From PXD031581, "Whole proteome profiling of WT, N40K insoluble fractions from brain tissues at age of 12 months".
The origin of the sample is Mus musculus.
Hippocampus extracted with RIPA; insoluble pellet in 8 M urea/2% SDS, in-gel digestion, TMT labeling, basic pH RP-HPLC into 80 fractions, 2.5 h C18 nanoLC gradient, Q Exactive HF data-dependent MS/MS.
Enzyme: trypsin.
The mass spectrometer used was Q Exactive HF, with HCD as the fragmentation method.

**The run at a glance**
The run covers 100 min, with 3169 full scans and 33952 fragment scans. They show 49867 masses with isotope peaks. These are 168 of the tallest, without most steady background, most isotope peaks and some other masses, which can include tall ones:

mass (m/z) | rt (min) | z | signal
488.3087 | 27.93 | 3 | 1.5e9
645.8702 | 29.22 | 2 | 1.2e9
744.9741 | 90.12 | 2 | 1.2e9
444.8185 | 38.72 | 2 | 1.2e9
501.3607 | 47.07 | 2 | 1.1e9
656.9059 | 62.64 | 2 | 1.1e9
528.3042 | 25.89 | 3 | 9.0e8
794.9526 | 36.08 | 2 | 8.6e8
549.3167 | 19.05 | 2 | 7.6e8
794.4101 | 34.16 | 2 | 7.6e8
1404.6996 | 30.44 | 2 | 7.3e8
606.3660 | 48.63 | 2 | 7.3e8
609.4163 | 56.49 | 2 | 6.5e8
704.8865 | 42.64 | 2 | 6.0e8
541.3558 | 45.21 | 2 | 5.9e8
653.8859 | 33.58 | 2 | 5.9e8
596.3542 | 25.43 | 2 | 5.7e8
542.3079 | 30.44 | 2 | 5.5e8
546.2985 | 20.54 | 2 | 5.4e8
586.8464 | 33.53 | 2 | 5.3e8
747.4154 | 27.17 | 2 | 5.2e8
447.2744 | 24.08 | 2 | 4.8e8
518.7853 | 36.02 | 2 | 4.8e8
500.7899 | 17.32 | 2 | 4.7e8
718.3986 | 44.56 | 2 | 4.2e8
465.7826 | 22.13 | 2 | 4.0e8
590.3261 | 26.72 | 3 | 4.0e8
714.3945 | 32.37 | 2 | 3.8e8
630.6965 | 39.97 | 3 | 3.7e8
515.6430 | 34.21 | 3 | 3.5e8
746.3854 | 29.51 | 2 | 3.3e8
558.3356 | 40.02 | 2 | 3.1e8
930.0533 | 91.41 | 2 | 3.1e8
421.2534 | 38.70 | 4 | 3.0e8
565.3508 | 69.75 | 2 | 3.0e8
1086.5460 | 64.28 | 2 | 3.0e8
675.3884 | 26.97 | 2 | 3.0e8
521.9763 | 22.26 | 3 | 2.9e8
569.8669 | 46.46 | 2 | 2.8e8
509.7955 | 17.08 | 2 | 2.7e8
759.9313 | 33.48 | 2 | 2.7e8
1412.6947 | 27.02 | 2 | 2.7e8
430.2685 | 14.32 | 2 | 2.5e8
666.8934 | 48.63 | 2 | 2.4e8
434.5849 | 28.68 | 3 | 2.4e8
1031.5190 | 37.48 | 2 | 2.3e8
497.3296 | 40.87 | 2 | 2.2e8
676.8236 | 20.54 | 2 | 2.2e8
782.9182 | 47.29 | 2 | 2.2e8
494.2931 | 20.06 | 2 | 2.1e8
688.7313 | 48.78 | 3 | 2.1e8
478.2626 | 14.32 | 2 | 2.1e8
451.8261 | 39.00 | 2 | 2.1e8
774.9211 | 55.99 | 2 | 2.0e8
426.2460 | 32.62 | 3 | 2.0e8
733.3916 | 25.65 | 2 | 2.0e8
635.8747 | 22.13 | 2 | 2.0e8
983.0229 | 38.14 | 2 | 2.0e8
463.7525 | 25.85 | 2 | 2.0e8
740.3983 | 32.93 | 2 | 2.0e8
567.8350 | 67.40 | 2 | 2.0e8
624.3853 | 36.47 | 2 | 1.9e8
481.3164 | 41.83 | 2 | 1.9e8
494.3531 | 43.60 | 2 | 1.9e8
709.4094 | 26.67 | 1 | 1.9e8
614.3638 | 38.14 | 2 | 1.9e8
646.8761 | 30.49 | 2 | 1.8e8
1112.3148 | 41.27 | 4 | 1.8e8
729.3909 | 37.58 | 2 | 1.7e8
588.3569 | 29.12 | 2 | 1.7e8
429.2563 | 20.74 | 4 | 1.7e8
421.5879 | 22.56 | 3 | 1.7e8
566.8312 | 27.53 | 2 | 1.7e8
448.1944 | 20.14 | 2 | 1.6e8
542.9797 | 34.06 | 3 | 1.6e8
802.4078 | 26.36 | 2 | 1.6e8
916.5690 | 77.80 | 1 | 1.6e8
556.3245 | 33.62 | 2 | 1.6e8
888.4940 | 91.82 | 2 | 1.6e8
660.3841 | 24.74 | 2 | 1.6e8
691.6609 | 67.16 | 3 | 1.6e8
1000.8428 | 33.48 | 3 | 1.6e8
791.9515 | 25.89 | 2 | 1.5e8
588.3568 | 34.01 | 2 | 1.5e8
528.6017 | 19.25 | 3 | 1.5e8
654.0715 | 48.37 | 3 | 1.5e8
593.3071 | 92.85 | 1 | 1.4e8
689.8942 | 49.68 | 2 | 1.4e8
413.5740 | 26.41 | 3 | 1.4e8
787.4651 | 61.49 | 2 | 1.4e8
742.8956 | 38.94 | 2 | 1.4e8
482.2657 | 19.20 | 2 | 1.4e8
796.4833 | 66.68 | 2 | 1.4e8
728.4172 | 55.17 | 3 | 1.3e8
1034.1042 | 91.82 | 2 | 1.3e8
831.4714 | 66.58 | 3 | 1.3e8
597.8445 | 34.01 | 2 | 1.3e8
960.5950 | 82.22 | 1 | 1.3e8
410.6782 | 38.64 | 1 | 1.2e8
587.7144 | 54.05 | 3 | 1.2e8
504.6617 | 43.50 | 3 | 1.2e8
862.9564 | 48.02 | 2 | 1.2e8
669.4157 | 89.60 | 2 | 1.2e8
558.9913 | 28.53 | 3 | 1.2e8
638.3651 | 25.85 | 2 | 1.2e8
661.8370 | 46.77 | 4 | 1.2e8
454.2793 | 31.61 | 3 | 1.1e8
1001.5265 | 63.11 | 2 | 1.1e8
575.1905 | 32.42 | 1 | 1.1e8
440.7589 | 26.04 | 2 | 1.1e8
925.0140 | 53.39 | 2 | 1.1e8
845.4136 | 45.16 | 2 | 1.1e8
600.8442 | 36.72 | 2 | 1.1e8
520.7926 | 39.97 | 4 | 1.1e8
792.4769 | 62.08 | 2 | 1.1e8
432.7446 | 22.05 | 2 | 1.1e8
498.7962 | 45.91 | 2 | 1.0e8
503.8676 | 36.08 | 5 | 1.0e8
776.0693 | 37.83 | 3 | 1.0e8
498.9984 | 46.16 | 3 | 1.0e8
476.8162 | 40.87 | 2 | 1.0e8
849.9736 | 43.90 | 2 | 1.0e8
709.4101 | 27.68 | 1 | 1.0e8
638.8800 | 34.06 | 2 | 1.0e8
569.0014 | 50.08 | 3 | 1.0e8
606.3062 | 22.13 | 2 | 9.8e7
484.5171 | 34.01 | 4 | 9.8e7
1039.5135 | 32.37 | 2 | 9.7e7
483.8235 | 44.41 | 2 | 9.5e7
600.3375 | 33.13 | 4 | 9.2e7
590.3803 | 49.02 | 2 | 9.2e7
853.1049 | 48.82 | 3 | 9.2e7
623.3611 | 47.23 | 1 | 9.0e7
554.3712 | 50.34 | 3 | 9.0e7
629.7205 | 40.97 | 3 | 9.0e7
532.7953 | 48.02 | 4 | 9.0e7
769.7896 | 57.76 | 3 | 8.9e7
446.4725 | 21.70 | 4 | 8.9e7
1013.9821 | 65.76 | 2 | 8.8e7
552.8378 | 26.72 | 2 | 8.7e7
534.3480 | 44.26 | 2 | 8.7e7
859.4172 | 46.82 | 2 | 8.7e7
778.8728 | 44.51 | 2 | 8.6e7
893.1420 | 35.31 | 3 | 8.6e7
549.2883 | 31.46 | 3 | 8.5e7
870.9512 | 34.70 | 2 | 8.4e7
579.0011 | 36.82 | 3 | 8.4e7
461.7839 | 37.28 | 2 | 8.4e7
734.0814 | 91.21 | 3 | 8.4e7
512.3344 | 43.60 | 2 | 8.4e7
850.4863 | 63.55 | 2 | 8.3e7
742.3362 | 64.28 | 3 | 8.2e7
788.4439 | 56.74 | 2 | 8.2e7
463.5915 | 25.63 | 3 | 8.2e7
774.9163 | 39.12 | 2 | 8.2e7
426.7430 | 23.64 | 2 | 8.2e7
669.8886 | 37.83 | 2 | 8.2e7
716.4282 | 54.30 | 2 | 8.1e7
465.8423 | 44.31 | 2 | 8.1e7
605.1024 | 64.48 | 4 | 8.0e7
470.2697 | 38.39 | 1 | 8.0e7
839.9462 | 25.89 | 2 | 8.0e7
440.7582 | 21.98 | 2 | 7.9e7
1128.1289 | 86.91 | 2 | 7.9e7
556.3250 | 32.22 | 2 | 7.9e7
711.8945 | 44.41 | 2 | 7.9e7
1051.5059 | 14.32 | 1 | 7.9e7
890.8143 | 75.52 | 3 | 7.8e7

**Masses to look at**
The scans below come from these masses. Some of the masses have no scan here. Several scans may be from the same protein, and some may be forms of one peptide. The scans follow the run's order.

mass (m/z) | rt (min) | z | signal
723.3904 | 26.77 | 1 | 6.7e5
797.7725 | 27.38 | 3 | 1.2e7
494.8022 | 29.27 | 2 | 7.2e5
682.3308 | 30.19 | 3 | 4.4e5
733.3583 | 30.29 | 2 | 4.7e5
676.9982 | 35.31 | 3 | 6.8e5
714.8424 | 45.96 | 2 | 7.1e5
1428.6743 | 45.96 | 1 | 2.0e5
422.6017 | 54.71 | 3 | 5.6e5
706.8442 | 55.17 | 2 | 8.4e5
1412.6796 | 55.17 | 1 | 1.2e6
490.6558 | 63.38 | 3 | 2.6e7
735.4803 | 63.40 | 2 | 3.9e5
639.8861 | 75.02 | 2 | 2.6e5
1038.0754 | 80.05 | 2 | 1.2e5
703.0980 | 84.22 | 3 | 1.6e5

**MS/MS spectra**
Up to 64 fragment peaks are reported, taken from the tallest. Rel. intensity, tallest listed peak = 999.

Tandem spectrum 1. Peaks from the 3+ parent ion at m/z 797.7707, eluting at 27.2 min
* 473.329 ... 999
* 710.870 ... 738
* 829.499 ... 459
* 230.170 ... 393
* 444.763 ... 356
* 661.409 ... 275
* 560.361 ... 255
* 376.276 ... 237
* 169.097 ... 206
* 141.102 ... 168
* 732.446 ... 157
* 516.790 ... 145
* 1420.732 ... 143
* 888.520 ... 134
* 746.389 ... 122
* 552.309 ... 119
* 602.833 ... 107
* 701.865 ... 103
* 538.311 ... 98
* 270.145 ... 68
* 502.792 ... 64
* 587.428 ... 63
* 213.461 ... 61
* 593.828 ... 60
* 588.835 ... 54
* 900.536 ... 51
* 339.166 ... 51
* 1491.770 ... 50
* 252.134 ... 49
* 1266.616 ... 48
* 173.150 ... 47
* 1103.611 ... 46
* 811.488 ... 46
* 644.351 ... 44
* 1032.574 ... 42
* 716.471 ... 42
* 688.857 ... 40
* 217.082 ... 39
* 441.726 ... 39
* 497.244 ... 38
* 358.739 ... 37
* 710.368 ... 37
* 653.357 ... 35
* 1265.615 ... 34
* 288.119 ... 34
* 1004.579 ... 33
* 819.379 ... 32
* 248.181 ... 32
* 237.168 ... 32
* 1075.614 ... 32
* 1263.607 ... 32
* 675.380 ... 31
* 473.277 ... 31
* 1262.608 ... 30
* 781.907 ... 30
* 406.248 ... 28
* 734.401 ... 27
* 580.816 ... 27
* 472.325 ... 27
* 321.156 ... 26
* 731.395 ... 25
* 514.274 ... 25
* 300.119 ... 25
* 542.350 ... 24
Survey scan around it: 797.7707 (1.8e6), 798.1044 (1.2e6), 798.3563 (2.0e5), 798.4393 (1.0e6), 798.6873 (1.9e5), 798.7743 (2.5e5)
Matched peaks:
* 376.28 = y1
* 473.33 = y2
* 237.17 = y2++
* 560.36 = y3
* 661.41 = y4
* 732.45 = y5
* 829.50 = y6
* 900.54 = y7
* 587.43 = b1
* 716.47 = b2
* 358.74 = b2++
* 888.52 = b4
* 444.76 = b4++
* 473.28 = b5++
* 1032.57 = b6
* 516.79 = b6++
* 1103.61 = b7
* 552.31 = b7++
* 602.83 = b8++
* 653.36 = b9++
* 1420.73 = b10
* 710.87 = b10++
* 1491.77 = b11
* 746.39 = b11++
* 781.91 = b12++
* 542.35 = y3-H2O
* 811.49 = y6-H2O
* 406.25 = y6-H2O++
* 593.83 = b8-H2O++
* 644.35 = b9-H2O++
* 701.87 = b10-H2O++
* 1004.58 = a6
* 1075.61 = a7
* 141.10 = int(AP-CO)
* 169.10 = int(AP)
* 217.08 = int(TD)
* 252.13 = int(PAT-H2O)
* 270.15 = int(PAT)
* 288.12 = int(TDA)
* 230.17 = cleaved tag
Best hit: (tmt)-K(tmt)EGDGSATTDAAPATSPK(tmt)
Certainty: high
Could also be: none close

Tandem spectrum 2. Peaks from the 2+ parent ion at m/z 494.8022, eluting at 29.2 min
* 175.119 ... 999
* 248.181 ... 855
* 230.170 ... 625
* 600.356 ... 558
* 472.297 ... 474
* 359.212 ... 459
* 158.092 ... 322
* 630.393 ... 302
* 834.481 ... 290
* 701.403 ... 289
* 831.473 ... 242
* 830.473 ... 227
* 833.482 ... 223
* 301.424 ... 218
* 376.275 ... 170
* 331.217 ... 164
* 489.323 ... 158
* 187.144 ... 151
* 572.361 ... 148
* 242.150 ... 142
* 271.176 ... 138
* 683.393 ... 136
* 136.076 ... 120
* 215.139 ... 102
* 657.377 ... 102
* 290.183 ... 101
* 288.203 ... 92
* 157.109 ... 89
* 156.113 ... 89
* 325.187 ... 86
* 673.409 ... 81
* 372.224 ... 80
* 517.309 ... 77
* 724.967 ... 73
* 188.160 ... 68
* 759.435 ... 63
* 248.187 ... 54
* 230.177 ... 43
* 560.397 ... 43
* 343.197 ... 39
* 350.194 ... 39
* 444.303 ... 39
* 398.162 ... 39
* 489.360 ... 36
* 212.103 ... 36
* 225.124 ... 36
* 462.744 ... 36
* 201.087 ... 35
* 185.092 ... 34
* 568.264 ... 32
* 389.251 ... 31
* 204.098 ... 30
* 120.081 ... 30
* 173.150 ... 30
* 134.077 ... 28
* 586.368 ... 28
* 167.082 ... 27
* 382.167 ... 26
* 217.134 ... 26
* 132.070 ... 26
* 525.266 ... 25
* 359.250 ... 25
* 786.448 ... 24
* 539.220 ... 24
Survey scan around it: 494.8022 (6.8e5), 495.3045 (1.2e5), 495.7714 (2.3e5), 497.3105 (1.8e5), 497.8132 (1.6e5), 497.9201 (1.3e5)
Matched peaks:
* 175.12 = y1
* 288.20 = y2
* 389.25 = y3
* 517.31 = y5
* 630.39 = y6
* 359.21 = b1
* 472.30 = b2
* 600.36 = b4
* 701.40 = b5
* 157.11 = y1-H2O
* 158.09 = y1-NH3
* 271.18 = y2-NH3
* 372.22 = y3-NH3
* 683.39 = b5-H2O
* 331.22 = a1
* 444.30 = a2
* 572.36 = a4
* 673.41 = a5
* 187.14 = int(TL-CO)
* 215.14 = int(TL)
* 242.15 = int(LAG)
* 343.20 = int(LAGT)
* 230.17 = cleaved tag
Best hit: (tmt)-ELAGTLR
Certainty: fairly high
Could also be: none close

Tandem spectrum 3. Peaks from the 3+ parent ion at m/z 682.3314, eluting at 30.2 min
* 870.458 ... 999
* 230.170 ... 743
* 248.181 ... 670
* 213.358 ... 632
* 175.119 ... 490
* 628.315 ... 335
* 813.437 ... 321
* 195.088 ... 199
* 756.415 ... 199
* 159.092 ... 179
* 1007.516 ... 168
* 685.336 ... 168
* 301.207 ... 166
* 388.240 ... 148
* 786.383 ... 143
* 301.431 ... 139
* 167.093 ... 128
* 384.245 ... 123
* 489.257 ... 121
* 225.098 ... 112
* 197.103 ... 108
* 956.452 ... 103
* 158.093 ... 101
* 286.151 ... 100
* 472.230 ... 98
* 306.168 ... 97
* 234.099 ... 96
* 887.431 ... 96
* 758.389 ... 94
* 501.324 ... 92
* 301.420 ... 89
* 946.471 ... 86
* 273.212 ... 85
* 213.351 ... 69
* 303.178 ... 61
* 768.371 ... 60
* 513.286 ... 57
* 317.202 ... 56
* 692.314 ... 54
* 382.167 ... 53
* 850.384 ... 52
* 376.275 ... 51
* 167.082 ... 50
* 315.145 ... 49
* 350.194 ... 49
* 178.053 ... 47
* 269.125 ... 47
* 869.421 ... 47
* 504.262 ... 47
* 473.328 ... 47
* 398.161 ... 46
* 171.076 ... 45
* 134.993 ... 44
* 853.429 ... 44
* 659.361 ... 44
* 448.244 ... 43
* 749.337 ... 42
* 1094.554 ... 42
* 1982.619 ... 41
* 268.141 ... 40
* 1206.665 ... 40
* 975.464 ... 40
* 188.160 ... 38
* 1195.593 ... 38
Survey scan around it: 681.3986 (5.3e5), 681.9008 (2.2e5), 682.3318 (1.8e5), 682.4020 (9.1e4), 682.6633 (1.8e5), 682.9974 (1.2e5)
Matched peaks:
* 175.12 = y1
* 303.18 = y2
* 489.26 = y3
* 659.36 = y5
* 756.42 = y6
* 813.44 = y7
* 870.46 = y8
* 1007.52 = y9
* 504.26 = y9++
* 1094.55 = y10
* 1195.59 = y11
* 301.21 = b1
* 448.24 = b2
* 692.31 = b4
* 749.34 = b5
* 850.38 = b6
* 158.09 = y1-NH3
* 286.15 = y2-NH3
* 472.23 = y3-NH3
* 853.43 = y8-NH3
* 384.25 = b2-CH4SO
* 513.29 = b3-CH4SO
* 628.32 = b4-CH4SO
* 685.34 = b5-CH4SO
* 786.38 = b6-CH4SO
* 887.43 = b7-CH4SO
* 273.21 = a1
* 269.13 = int(GGPG)
* 159.09 = imm. W
* 230.17 = cleaved tag
Best hit: (tmt)-AM(ox)EDGTTSHGGPGLWQR
Certainty: high
Could also be: none close

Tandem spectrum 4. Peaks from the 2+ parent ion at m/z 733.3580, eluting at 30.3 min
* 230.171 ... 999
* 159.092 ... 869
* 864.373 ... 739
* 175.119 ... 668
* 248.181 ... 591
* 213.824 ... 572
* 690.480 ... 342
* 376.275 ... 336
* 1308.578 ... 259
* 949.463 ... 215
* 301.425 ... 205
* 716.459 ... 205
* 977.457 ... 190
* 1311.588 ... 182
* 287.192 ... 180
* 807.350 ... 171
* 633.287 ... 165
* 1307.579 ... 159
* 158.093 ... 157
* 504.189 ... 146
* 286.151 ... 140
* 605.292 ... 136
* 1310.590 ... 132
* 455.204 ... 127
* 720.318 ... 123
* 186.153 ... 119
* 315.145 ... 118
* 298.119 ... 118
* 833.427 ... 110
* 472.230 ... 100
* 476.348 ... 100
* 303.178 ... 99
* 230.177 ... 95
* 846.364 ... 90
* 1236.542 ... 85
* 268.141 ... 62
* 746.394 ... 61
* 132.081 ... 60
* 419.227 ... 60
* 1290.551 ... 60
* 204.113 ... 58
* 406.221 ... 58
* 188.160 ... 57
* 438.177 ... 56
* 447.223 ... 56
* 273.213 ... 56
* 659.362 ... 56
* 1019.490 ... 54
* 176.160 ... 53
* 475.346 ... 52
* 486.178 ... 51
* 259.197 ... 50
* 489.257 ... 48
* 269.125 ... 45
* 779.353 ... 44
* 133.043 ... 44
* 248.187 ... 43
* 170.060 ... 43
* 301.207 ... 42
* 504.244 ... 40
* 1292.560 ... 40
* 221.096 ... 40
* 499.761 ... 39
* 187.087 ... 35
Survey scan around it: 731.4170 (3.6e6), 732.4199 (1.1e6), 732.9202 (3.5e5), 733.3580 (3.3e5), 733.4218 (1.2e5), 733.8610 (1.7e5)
Matched peaks:
* 175.12 = y1
* 303.18 = y2
* 489.26 = y3
* 659.36 = y5
* 746.39 = y6
* 833.43 = y7
* 1019.49 = y9
* 287.19 = b1
* 447.22 = b2
* 504.24 = b3
* 633.29 = b4
* 720.32 = b5
* 807.35 = b6
* 864.37 = b7
* 977.46 = b8
* 158.09 = y1-NH3
* 286.15 = y2-NH3
* 472.23 = y3-NH3
* 846.36 = b7-H2O
* 259.20 = a1
* 419.23 = a2
* 605.29 = a4
* 779.35 = a6
* 949.46 = a8
* 315.15 = int(WQ)
* 133.04 = imm. C(cam)
* 159.09 = imm. W
* 230.17 = cleaved tag
Best hit: (tmt)-GC(cam)GESSGIWQR
Certainty: high
Could also be: none close

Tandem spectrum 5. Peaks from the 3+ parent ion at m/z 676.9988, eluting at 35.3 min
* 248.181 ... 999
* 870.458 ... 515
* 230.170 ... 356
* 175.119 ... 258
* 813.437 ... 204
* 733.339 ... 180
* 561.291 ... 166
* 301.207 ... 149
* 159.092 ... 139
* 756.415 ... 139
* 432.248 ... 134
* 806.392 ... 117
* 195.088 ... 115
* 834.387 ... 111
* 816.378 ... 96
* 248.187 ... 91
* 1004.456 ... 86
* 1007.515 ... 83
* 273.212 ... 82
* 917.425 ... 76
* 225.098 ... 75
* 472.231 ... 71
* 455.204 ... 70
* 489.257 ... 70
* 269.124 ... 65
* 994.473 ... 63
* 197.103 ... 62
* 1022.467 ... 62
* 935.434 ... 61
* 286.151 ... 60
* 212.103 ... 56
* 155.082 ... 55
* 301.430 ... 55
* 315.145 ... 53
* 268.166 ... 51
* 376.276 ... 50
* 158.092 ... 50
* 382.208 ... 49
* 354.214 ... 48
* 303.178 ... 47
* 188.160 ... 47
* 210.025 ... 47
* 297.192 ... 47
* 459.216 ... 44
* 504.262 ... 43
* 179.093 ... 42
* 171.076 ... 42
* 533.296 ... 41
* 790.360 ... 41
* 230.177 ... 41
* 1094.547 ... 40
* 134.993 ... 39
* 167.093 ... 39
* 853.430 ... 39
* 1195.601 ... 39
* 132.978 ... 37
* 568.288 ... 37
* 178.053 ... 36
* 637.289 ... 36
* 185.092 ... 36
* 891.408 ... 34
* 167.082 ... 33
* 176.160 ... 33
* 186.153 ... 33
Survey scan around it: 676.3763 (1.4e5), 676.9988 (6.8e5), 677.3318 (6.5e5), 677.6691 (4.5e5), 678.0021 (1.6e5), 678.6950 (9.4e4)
Compared with scan 3, the neutral mass is about 16.00 Da lighter. Recurring here: that scan's y3, y6, y7, y8, y9, y9++, y10 and y11. Moved by the same mass: scan 3's b2 to 432.25, b5 to 733.34, b6 to 834.39.
Matched peaks:
* 175.12 = y1
* 303.18 = y2
* 489.26 = y3
* 756.42 = y6
* 813.44 = y7
* 870.46 = y8
* 1007.52 = y9
* 504.26 = y9++
* 1094.55 = y10
* 1195.60 = y11
* 301.21 = b1
* 432.25 = b2
* 561.29 = b3
* 733.34 = b5
* 834.39 = b6
* 935.43 = b7
* 1022.47 = b8
* 637.29 = b11++
* 158.09 = y1-NH3
* 286.15 = y2-NH3
* 472.23 = y3-NH3
* 853.43 = y8-NH3
* 790.36 = y15-H2O++
* 816.38 = b6-H2O
* 917.43 = b7-H2O
* 1004.46 = b8-H2O
* 273.21 = a1
* 533.30 = a3
* 806.39 = a6
* 994.47 = a8
* 155.08 = int(GP)
* 167.09 = int(HG-CO)
* 195.09 = int(HG)
* 197.10 = int(SH-CO)
* 212.10 = int(GGP)
* 225.10 = int(SH)
* 268.17 = int(PGL)
* 269.12 = int(GGPG)
* 315.15 = int(WQ)
* 159.09 = imm. W
* 230.17 = cleaved tag
Best hit: (tmt)-AMEDGTTSHGGPGLWQR
Certainty: high
Could also be: none close

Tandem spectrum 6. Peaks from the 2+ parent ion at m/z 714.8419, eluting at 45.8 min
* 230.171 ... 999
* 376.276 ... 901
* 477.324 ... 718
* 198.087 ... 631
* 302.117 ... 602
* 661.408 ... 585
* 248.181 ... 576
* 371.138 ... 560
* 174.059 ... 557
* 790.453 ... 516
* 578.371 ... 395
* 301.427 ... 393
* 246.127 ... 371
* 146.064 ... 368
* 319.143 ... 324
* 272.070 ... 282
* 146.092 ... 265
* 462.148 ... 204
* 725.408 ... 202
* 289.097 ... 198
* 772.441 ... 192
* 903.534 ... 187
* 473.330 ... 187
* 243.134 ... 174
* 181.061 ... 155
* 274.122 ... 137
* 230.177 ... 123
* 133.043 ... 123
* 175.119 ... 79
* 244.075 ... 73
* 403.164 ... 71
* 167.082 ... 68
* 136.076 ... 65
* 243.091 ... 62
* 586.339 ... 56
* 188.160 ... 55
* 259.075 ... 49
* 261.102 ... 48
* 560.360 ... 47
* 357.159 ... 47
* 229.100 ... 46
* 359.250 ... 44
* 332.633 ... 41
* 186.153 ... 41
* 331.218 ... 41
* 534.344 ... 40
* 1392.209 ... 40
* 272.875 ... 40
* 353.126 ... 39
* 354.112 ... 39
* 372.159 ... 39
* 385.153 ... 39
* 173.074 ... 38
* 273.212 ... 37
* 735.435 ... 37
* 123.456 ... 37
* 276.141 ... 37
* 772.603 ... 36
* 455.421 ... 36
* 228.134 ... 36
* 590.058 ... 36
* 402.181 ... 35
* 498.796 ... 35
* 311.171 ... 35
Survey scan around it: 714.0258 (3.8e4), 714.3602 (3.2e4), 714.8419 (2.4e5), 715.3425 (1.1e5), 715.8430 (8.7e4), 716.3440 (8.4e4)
Matched peaks:
* 376.28 = y1
* 477.32 = y2
* 578.37 = y3
* 725.41 = y4
* 174.06 = b1
* 302.12 = b2
* 462.15 = b3
* 359.25 = y1-NH3
* 560.36 = y3-H2O
* 661.41 = y4-CH4SO
* 790.45 = y5-CH4SO
* 903.53 = y6-CH4SO
* 146.06 = a1
* 274.12 = a2
* 385.15 = int(C(cam)LE-H2O)
* 402.18 = int(QC(cam)L)
* 403.16 = int(C(cam)LE)
* 133.04 = imm. C(cam)
* 230.17 = cleaved tag
Best hit: (ac)-MQC(cam)LEM(ox)TTK(tmt)
Certainty: high
Could also be: none close

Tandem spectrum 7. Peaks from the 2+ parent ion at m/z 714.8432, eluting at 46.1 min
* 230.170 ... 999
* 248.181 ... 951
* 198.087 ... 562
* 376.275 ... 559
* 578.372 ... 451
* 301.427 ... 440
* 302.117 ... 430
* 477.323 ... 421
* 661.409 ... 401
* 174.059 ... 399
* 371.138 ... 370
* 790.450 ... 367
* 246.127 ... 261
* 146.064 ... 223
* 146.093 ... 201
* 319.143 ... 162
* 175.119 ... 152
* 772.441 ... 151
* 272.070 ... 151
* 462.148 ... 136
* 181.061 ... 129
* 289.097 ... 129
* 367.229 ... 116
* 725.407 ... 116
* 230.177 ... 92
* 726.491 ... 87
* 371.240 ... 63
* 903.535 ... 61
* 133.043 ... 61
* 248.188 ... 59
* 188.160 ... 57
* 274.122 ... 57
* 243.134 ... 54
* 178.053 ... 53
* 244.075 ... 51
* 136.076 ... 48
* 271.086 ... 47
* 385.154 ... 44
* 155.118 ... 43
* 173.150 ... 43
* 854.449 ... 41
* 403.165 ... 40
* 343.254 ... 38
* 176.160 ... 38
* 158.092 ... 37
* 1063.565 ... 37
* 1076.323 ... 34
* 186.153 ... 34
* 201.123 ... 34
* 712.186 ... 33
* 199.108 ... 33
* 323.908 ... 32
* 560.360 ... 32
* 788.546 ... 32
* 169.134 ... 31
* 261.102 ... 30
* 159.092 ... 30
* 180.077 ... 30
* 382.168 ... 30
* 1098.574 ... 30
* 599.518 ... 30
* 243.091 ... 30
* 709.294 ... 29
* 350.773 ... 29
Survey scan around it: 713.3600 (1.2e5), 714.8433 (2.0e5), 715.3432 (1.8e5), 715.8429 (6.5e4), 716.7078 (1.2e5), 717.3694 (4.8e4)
Same precursor as scan 6 and at about the same time. Shared peaks include scan 6's b1, b2, b3, y1, y2, y3 and y4.
Matched peaks:
* 376.28 = y1
* 477.32 = y2
* 578.37 = y3
* 725.41 = y4
* 854.45 = y5
* 174.06 = b1
* 302.12 = b2
* 462.15 = b3
* 560.36 = y3-H2O
* 661.41 = y4-CH4SO
* 790.45 = y5-CH4SO
* 903.54 = y6-CH4SO
* 1063.57 = y7-CH4SO
* 146.06 = a1
* 274.12 = a2
* 385.15 = int(C(cam)LE-H2O)
* 403.17 = int(C(cam)LE)
* 133.04 = imm. C(cam)
* 230.17 = cleaved tag
Best hit: (ac)-MQC(cam)LEM(ox)TTK(tmt)
Certainty: high
Could also be: none close

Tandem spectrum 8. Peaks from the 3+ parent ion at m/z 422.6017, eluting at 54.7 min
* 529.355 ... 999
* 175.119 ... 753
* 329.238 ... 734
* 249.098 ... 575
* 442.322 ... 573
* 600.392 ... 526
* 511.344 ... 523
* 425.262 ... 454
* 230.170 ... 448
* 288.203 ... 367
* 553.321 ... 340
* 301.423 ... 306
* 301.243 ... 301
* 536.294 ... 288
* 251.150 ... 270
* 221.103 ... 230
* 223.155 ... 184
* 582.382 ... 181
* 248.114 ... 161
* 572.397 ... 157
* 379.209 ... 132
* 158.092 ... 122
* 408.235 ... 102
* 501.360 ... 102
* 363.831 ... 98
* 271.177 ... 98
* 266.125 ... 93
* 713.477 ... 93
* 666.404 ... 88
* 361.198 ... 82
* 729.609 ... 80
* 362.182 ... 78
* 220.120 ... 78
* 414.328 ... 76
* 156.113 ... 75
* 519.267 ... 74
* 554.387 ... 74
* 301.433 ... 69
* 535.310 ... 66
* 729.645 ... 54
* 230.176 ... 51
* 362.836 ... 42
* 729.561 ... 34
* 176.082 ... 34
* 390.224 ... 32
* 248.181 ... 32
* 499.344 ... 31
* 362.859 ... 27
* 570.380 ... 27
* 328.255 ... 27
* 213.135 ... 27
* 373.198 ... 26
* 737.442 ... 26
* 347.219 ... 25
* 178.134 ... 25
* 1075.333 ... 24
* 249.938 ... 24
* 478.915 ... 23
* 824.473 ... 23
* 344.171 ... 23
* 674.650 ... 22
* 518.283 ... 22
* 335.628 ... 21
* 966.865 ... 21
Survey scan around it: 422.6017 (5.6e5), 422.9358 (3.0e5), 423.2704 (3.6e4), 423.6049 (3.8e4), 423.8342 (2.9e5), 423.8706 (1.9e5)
Matched peaks:
* 175.12 = y1
* 288.20 = y2
* 425.26 = y3
* 213.14 = y3++
* 553.32 = y4
* 666.40 = y5
* 737.44 = y6
* 824.47 = y7
* 329.24 = b1
* 442.32 = b2
* 529.36 = b3
* 600.39 = b4
* 713.48 = b5
* 158.09 = y1-NH3
* 271.18 = y2-NH3
* 408.24 = y3-NH3
* 535.31 = y4-H2O
* 536.29 = y4-NH3
* 511.34 = b3-H2O
* 582.38 = b4-H2O
* 301.24 = a1
* 414.33 = a2
* 501.36 = a3
* 572.40 = a4
* 223.16 = int(HL-CO)
* 251.15 = int(HL)
* 266.13 = int(QH)
* 379.21 = int(LQH)
* 230.17 = cleaved tag
Best hit: (tmt)-VLSALQHLR
Certainty: high
Could also be: none close

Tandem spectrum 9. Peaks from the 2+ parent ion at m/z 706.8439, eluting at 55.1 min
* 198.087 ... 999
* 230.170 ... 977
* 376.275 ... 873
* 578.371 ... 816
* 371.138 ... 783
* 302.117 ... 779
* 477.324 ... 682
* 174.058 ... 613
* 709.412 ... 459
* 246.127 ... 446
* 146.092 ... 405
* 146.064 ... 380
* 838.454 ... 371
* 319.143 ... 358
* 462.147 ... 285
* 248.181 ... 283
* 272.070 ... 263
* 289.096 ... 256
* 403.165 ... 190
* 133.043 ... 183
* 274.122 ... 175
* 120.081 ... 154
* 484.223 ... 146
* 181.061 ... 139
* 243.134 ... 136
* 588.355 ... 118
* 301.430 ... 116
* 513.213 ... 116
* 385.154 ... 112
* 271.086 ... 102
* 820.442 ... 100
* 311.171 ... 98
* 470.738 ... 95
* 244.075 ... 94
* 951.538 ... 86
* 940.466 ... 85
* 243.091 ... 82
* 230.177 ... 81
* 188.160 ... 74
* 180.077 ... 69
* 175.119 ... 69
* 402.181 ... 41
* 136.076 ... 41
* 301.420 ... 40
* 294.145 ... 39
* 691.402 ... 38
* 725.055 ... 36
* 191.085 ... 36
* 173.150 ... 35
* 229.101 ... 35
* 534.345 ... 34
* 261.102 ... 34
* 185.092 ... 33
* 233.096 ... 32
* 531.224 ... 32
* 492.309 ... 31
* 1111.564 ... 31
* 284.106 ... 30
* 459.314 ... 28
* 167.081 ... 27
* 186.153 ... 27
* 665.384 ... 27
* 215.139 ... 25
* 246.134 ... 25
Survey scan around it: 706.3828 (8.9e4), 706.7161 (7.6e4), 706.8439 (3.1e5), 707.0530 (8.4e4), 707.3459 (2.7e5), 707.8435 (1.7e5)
Relative to scan 6, this peptide measures about 16.00 Da lighter. Recurring here: scan 6's b1, b2, b3, y1, y2 and y3. Shifted by that mass: that scan's y4 to 709.41.
Matched peaks:
* 376.28 = y1
* 477.32 = y2
* 578.37 = y3
* 709.41 = y4
* 838.45 = y5
* 951.54 = y6
* 1111.56 = y7
* 174.06 = b1
* 302.12 = b2
* 462.15 = b3
* 459.31 = y2-H2O
* 691.40 = y4-H2O
* 820.44 = y5-H2O
* 284.11 = b2-H2O
* 146.06 = a1
* 274.12 = a2
* 215.14 = int(LE-CO)
* 233.10 = int(MT)
* 243.13 = int(LE)
* 261.10 = int(QC(cam)-CO)
* 289.10 = int(QC(cam))
* 385.15 = int(C(cam)LE-H2O)
* 402.18 = int(QC(cam)L)
* 403.17 = int(C(cam)LE)
* 531.22 = int(QC(cam)LE)
* 133.04 = imm. C(cam)
* 230.17 = cleaved tag
Best hit: (ac)-MQC(cam)LEMTTK(tmt)
Certainty: high
Could also be: none close

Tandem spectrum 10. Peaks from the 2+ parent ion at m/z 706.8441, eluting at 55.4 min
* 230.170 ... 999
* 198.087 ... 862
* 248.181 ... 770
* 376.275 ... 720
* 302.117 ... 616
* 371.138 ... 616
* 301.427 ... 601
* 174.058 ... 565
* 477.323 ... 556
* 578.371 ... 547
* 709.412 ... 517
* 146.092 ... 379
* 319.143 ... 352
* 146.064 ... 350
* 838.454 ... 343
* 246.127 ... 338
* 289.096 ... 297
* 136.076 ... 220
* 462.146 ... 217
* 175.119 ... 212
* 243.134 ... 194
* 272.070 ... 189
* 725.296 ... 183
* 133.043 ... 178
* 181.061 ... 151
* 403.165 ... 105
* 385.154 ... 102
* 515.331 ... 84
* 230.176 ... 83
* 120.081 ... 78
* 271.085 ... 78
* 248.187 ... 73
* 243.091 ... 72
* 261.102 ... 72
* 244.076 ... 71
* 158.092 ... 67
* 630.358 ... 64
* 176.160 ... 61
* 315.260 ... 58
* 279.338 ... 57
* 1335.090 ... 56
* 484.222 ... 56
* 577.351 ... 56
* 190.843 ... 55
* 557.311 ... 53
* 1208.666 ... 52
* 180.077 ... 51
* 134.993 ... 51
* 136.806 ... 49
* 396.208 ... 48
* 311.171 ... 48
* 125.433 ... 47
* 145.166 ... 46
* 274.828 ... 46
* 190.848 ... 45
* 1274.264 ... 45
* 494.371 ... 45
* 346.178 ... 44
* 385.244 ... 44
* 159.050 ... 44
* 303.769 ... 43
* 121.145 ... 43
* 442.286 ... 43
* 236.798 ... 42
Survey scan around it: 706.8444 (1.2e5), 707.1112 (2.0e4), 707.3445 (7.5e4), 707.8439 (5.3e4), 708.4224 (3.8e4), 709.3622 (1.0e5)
The same precursor as scan 9 and at about the same time. The peaks in common include scan 9's b1, b2, b3, y1, y2, y3, y4 and y5.
Matched peaks:
* 376.28 = y1
* 477.32 = y2
* 578.37 = y3
* 709.41 = y4
* 838.45 = y5
* 174.06 = b1
* 302.12 = b2
* 462.15 = b3
* 146.06 = a1
* 385.15 = int(C(cam)LE-H2O)
* 403.17 = int(C(cam)LE)
* 133.04 = imm. C(cam)
* 230.17 = cleaved tag
Best hit: (ac)-MQC(cam)LEMTTK(tmt)
Certainty: high
Could also be: none close

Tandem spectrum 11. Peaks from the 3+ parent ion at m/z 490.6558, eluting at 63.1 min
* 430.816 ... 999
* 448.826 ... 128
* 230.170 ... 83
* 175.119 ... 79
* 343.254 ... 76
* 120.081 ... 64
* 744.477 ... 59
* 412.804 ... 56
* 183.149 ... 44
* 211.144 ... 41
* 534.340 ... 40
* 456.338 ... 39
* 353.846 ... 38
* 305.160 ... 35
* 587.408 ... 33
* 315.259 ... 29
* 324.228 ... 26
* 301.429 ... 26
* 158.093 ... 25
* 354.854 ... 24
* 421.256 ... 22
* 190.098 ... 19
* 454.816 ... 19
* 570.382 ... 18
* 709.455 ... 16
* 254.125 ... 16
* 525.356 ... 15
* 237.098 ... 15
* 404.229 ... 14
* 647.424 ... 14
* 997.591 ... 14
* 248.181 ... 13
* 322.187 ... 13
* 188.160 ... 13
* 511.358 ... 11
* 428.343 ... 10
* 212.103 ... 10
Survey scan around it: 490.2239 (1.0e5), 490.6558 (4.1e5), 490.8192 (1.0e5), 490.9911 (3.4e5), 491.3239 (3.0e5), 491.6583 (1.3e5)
Matched peaks:
* 175.12 = y1
* 322.19 = y2
* 421.26 = y3
* 534.34 = y4
* 647.42 = y5
* 744.48 = y6
* 343.25 = b1
* 456.34 = b2
* 570.38 = b3
* 525.36 = b7++
* 158.09 = y1-NH3
* 305.16 = y2-NH3
* 404.23 = y3-NH3
* 997.59 = y8-NH3
* 709.46 = b4-NH3
* 315.26 = a1
* 428.34 = a2
* 324.23 = int(PII)
* 120.08 = imm. F
* 230.17 = cleaved tag
Best hit: (tmt)-LINRPIIVFR
Certainty: high
Could also be: none close

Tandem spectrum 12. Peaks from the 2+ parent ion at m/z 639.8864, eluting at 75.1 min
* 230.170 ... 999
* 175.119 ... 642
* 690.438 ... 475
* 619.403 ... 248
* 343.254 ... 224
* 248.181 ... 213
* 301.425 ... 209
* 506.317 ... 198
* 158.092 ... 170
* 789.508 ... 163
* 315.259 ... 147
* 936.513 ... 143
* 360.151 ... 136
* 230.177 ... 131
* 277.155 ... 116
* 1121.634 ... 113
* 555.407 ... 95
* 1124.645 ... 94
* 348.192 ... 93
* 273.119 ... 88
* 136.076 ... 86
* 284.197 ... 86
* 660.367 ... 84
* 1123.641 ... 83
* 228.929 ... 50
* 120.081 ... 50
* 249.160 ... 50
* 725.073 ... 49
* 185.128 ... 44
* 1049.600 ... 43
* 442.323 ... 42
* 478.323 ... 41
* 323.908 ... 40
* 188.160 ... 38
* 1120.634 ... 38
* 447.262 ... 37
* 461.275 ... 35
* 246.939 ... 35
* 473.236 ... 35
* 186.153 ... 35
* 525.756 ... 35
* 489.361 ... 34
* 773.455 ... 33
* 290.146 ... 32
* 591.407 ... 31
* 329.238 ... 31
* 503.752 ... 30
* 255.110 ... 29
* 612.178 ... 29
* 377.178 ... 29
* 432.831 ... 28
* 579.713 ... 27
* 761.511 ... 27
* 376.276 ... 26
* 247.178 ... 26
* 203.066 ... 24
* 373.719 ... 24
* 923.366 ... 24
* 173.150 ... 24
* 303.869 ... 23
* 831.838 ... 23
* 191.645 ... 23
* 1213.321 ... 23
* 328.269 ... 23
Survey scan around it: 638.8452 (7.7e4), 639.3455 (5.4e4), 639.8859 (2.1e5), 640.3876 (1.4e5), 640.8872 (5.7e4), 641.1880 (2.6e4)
Matched peaks:
* 175.12 = y1
* 290.15 = y2
* 377.18 = y3
* 660.37 = y6
* 773.46 = y7
* 936.51 = y8
* 343.25 = b1
* 506.32 = b2
* 619.40 = b3
* 690.44 = b4
* 789.51 = b5
* 158.09 = y1-NH3
* 273.12 = y2-NH3
* 360.15 = y3-NH3
* 473.24 = y4-NH3
* 315.26 = a1
* 478.32 = a2
* 591.41 = a3
* 761.51 = a5
* 185.13 = int(LA)
* 203.07 = int(SD)
* 249.16 = int(YL-CO)
* 277.16 = int(YL)
* 284.20 = int(LAV)
* 348.19 = int(YLA)
* 447.26 = int(YLAV)
* 136.08 = imm. Y
* 230.17 = cleaved tag
Best hit: (tmt)-LYLAVLSDR
Certainty: high
Could also be: none close

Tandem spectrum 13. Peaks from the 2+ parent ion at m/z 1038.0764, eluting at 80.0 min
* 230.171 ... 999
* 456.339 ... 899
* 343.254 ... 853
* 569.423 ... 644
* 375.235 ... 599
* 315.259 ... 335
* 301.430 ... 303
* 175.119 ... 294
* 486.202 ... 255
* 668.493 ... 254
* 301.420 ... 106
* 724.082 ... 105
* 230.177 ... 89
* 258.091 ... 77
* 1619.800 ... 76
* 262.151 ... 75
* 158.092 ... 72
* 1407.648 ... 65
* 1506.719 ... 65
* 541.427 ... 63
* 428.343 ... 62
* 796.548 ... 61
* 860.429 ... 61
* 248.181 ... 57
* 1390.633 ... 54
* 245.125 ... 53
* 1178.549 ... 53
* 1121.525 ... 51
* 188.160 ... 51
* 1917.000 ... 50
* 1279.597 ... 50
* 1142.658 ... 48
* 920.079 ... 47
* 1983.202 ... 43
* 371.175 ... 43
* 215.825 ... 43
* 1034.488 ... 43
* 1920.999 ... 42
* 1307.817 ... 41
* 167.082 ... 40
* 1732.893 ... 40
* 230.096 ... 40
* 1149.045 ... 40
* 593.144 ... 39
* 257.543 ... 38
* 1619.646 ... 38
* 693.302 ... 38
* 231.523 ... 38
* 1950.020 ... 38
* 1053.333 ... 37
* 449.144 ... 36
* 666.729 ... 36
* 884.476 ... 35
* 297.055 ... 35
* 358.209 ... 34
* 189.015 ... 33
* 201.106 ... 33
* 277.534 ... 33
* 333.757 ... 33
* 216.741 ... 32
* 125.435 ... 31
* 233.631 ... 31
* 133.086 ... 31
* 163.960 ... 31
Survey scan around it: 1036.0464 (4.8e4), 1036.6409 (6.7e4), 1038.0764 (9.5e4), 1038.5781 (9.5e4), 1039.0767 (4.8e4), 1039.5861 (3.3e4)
Matched peaks:
* 175.12 = y1
* 262.15 = y2
* 375.24 = y3
* 860.43 = y7
* 1034.49 = y9
* 1121.53 = y10
* 1178.55 = y11
* 1279.60 = y12
* 1407.65 = y13
* 1506.72 = y14
* 1619.80 = y15
* 1732.89 = y16
* 343.25 = b1
* 456.34 = b2
* 569.42 = b3
* 668.49 = b4
* 796.55 = b5
* 158.09 = y1-NH3
* 245.13 = y2-NH3
* 358.21 = y3-NH3
* 1390.63 = y13-NH3
* 315.26 = a1
* 428.34 = a2
* 541.43 = a3
* 230.10 = int(PC(cam)-CO)
* 258.09 = int(PC(cam))
* 371.18 = int(PC(cam)L)
* 486.20 = int(PC(cam)LD)
* 230.17 = cleaved tag
Best hit: (tmt)-LLLVQTGSSSPC(cam)LDLSR
Certainty: high
Could also be: none close

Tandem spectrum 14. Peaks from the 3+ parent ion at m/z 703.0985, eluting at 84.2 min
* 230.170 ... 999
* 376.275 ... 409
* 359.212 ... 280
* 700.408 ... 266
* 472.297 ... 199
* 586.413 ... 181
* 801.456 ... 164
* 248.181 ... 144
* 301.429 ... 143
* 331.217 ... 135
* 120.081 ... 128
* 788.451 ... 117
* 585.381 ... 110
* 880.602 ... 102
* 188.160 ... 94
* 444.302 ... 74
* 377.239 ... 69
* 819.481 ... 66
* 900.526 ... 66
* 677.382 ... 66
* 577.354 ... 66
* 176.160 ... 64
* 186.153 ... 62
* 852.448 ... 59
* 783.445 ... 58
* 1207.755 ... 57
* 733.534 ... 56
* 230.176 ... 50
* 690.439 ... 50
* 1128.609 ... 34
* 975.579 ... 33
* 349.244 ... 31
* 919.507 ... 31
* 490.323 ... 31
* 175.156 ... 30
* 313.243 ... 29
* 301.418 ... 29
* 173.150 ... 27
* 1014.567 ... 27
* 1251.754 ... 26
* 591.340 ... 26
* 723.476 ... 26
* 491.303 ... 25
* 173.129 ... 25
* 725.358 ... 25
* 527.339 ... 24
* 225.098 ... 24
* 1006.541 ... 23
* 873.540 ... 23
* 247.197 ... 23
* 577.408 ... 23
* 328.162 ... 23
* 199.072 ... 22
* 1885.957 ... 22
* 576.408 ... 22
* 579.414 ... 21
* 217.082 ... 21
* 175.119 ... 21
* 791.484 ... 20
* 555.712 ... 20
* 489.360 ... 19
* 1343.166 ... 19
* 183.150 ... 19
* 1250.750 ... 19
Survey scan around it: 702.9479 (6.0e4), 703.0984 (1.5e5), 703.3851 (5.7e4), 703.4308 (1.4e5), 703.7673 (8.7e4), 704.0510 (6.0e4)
Matched peaks:
* 376.28 = y1
* 733.53 = y2
* 880.60 = y3
* 1207.76 = y6
* 359.21 = b1
* 472.30 = b2
* 585.38 = b3
* 700.41 = b4
* 801.46 = b5
* 900.53 = b6
* 1014.57 = b7
* 1128.61 = b8
* 783.45 = b5-H2O
* 331.22 = a1
* 444.30 = a2
* 199.07 = int(DT-H2O)
* 217.08 = int(DT)
* 328.16 = int(VNN)
* 120.08 = imm. F
* 230.17 = cleaved tag
Best hit: (tmt)-ELLDTVNNVFK(tmt)K(tmt)
Certainty: high
Could also be: none close
Probable co-eluting peptide: (tmt)-TM(ox)LFNIHSLEWDK(tmt) [z=3] - y2 491.30, b3 591.34, y3 677.38, b5 852.45, y5 919.51, y6 1006.54

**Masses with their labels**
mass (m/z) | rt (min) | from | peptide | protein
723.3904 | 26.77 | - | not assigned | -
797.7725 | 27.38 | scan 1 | (tmt)-K(tmt)EGDGSATTDAAPATSPK(tmt) | Gap43
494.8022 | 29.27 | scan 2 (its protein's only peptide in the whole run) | (tmt)-ELAGTLR | Mypop (rests on one peptide)
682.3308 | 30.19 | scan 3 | (tmt)-AM(ox)EDGTTSHGGPGLWQR | RIKEN cDNA 4933427D14 gene (A0A0N4SUT6)
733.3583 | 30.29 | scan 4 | (tmt)-GC(cam)GESSGIWQR | RIKEN cDNA 4933427D14 gene (A0A0N4SUT6)
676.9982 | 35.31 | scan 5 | (tmt)-AMEDGTTSHGGPGLWQR | RIKEN cDNA 4933427D14 gene (A0A0N4SUT6)
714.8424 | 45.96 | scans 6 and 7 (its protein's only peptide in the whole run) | (ac)-MQC(cam)LEM(ox)TTK(tmt) | Lrrc7 (rests on one peptide)
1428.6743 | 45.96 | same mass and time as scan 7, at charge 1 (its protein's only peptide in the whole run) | (ac)-MQC(cam)LEM(ox)TTK(tmt) | Lrrc7 (rests on one peptide)
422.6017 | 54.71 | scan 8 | (tmt)-VLSALQHLR | Fbxl18
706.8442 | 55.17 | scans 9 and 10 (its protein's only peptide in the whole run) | (ac)-MQC(cam)LEMTTK(tmt) | Lrrc7 (rests on one peptide)
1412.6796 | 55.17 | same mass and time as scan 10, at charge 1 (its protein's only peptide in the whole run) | (ac)-MQC(cam)LEMTTK(tmt) | Lrrc7 (rests on one peptide)
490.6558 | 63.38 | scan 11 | (tmt)-LINRPIIVFR | Fscn1
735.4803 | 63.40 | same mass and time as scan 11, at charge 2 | (tmt)-LINRPIIVFR | Fscn1
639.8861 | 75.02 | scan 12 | (tmt)-LYLAVLSDR | Fbxl18
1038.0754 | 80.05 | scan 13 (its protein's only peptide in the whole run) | (tmt)-LLLVQTGSSSPC(cam)LDLSR | Pank4 (rests on one peptide)
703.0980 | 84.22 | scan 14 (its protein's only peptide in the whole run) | (tmt)-ELLDTVNNVFK(tmt)K(tmt) | Pdcd10 (rests on one peptide)

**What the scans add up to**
- Scans 3, 4 and 5: 2 peptides of RIKEN cDNA 4933427D14 gene (4933427D14Rik, A0A0N4SUT6). These scans cover residues 337-353 and 755-765 of its 962 residues.
- Scans 8 and 12: 2 peptides of F-box and leucine-rich repeat protein 18 (Fbxl18, E9PYR1). These scans cover residues 192-200 and 302-310 of its 771 residues.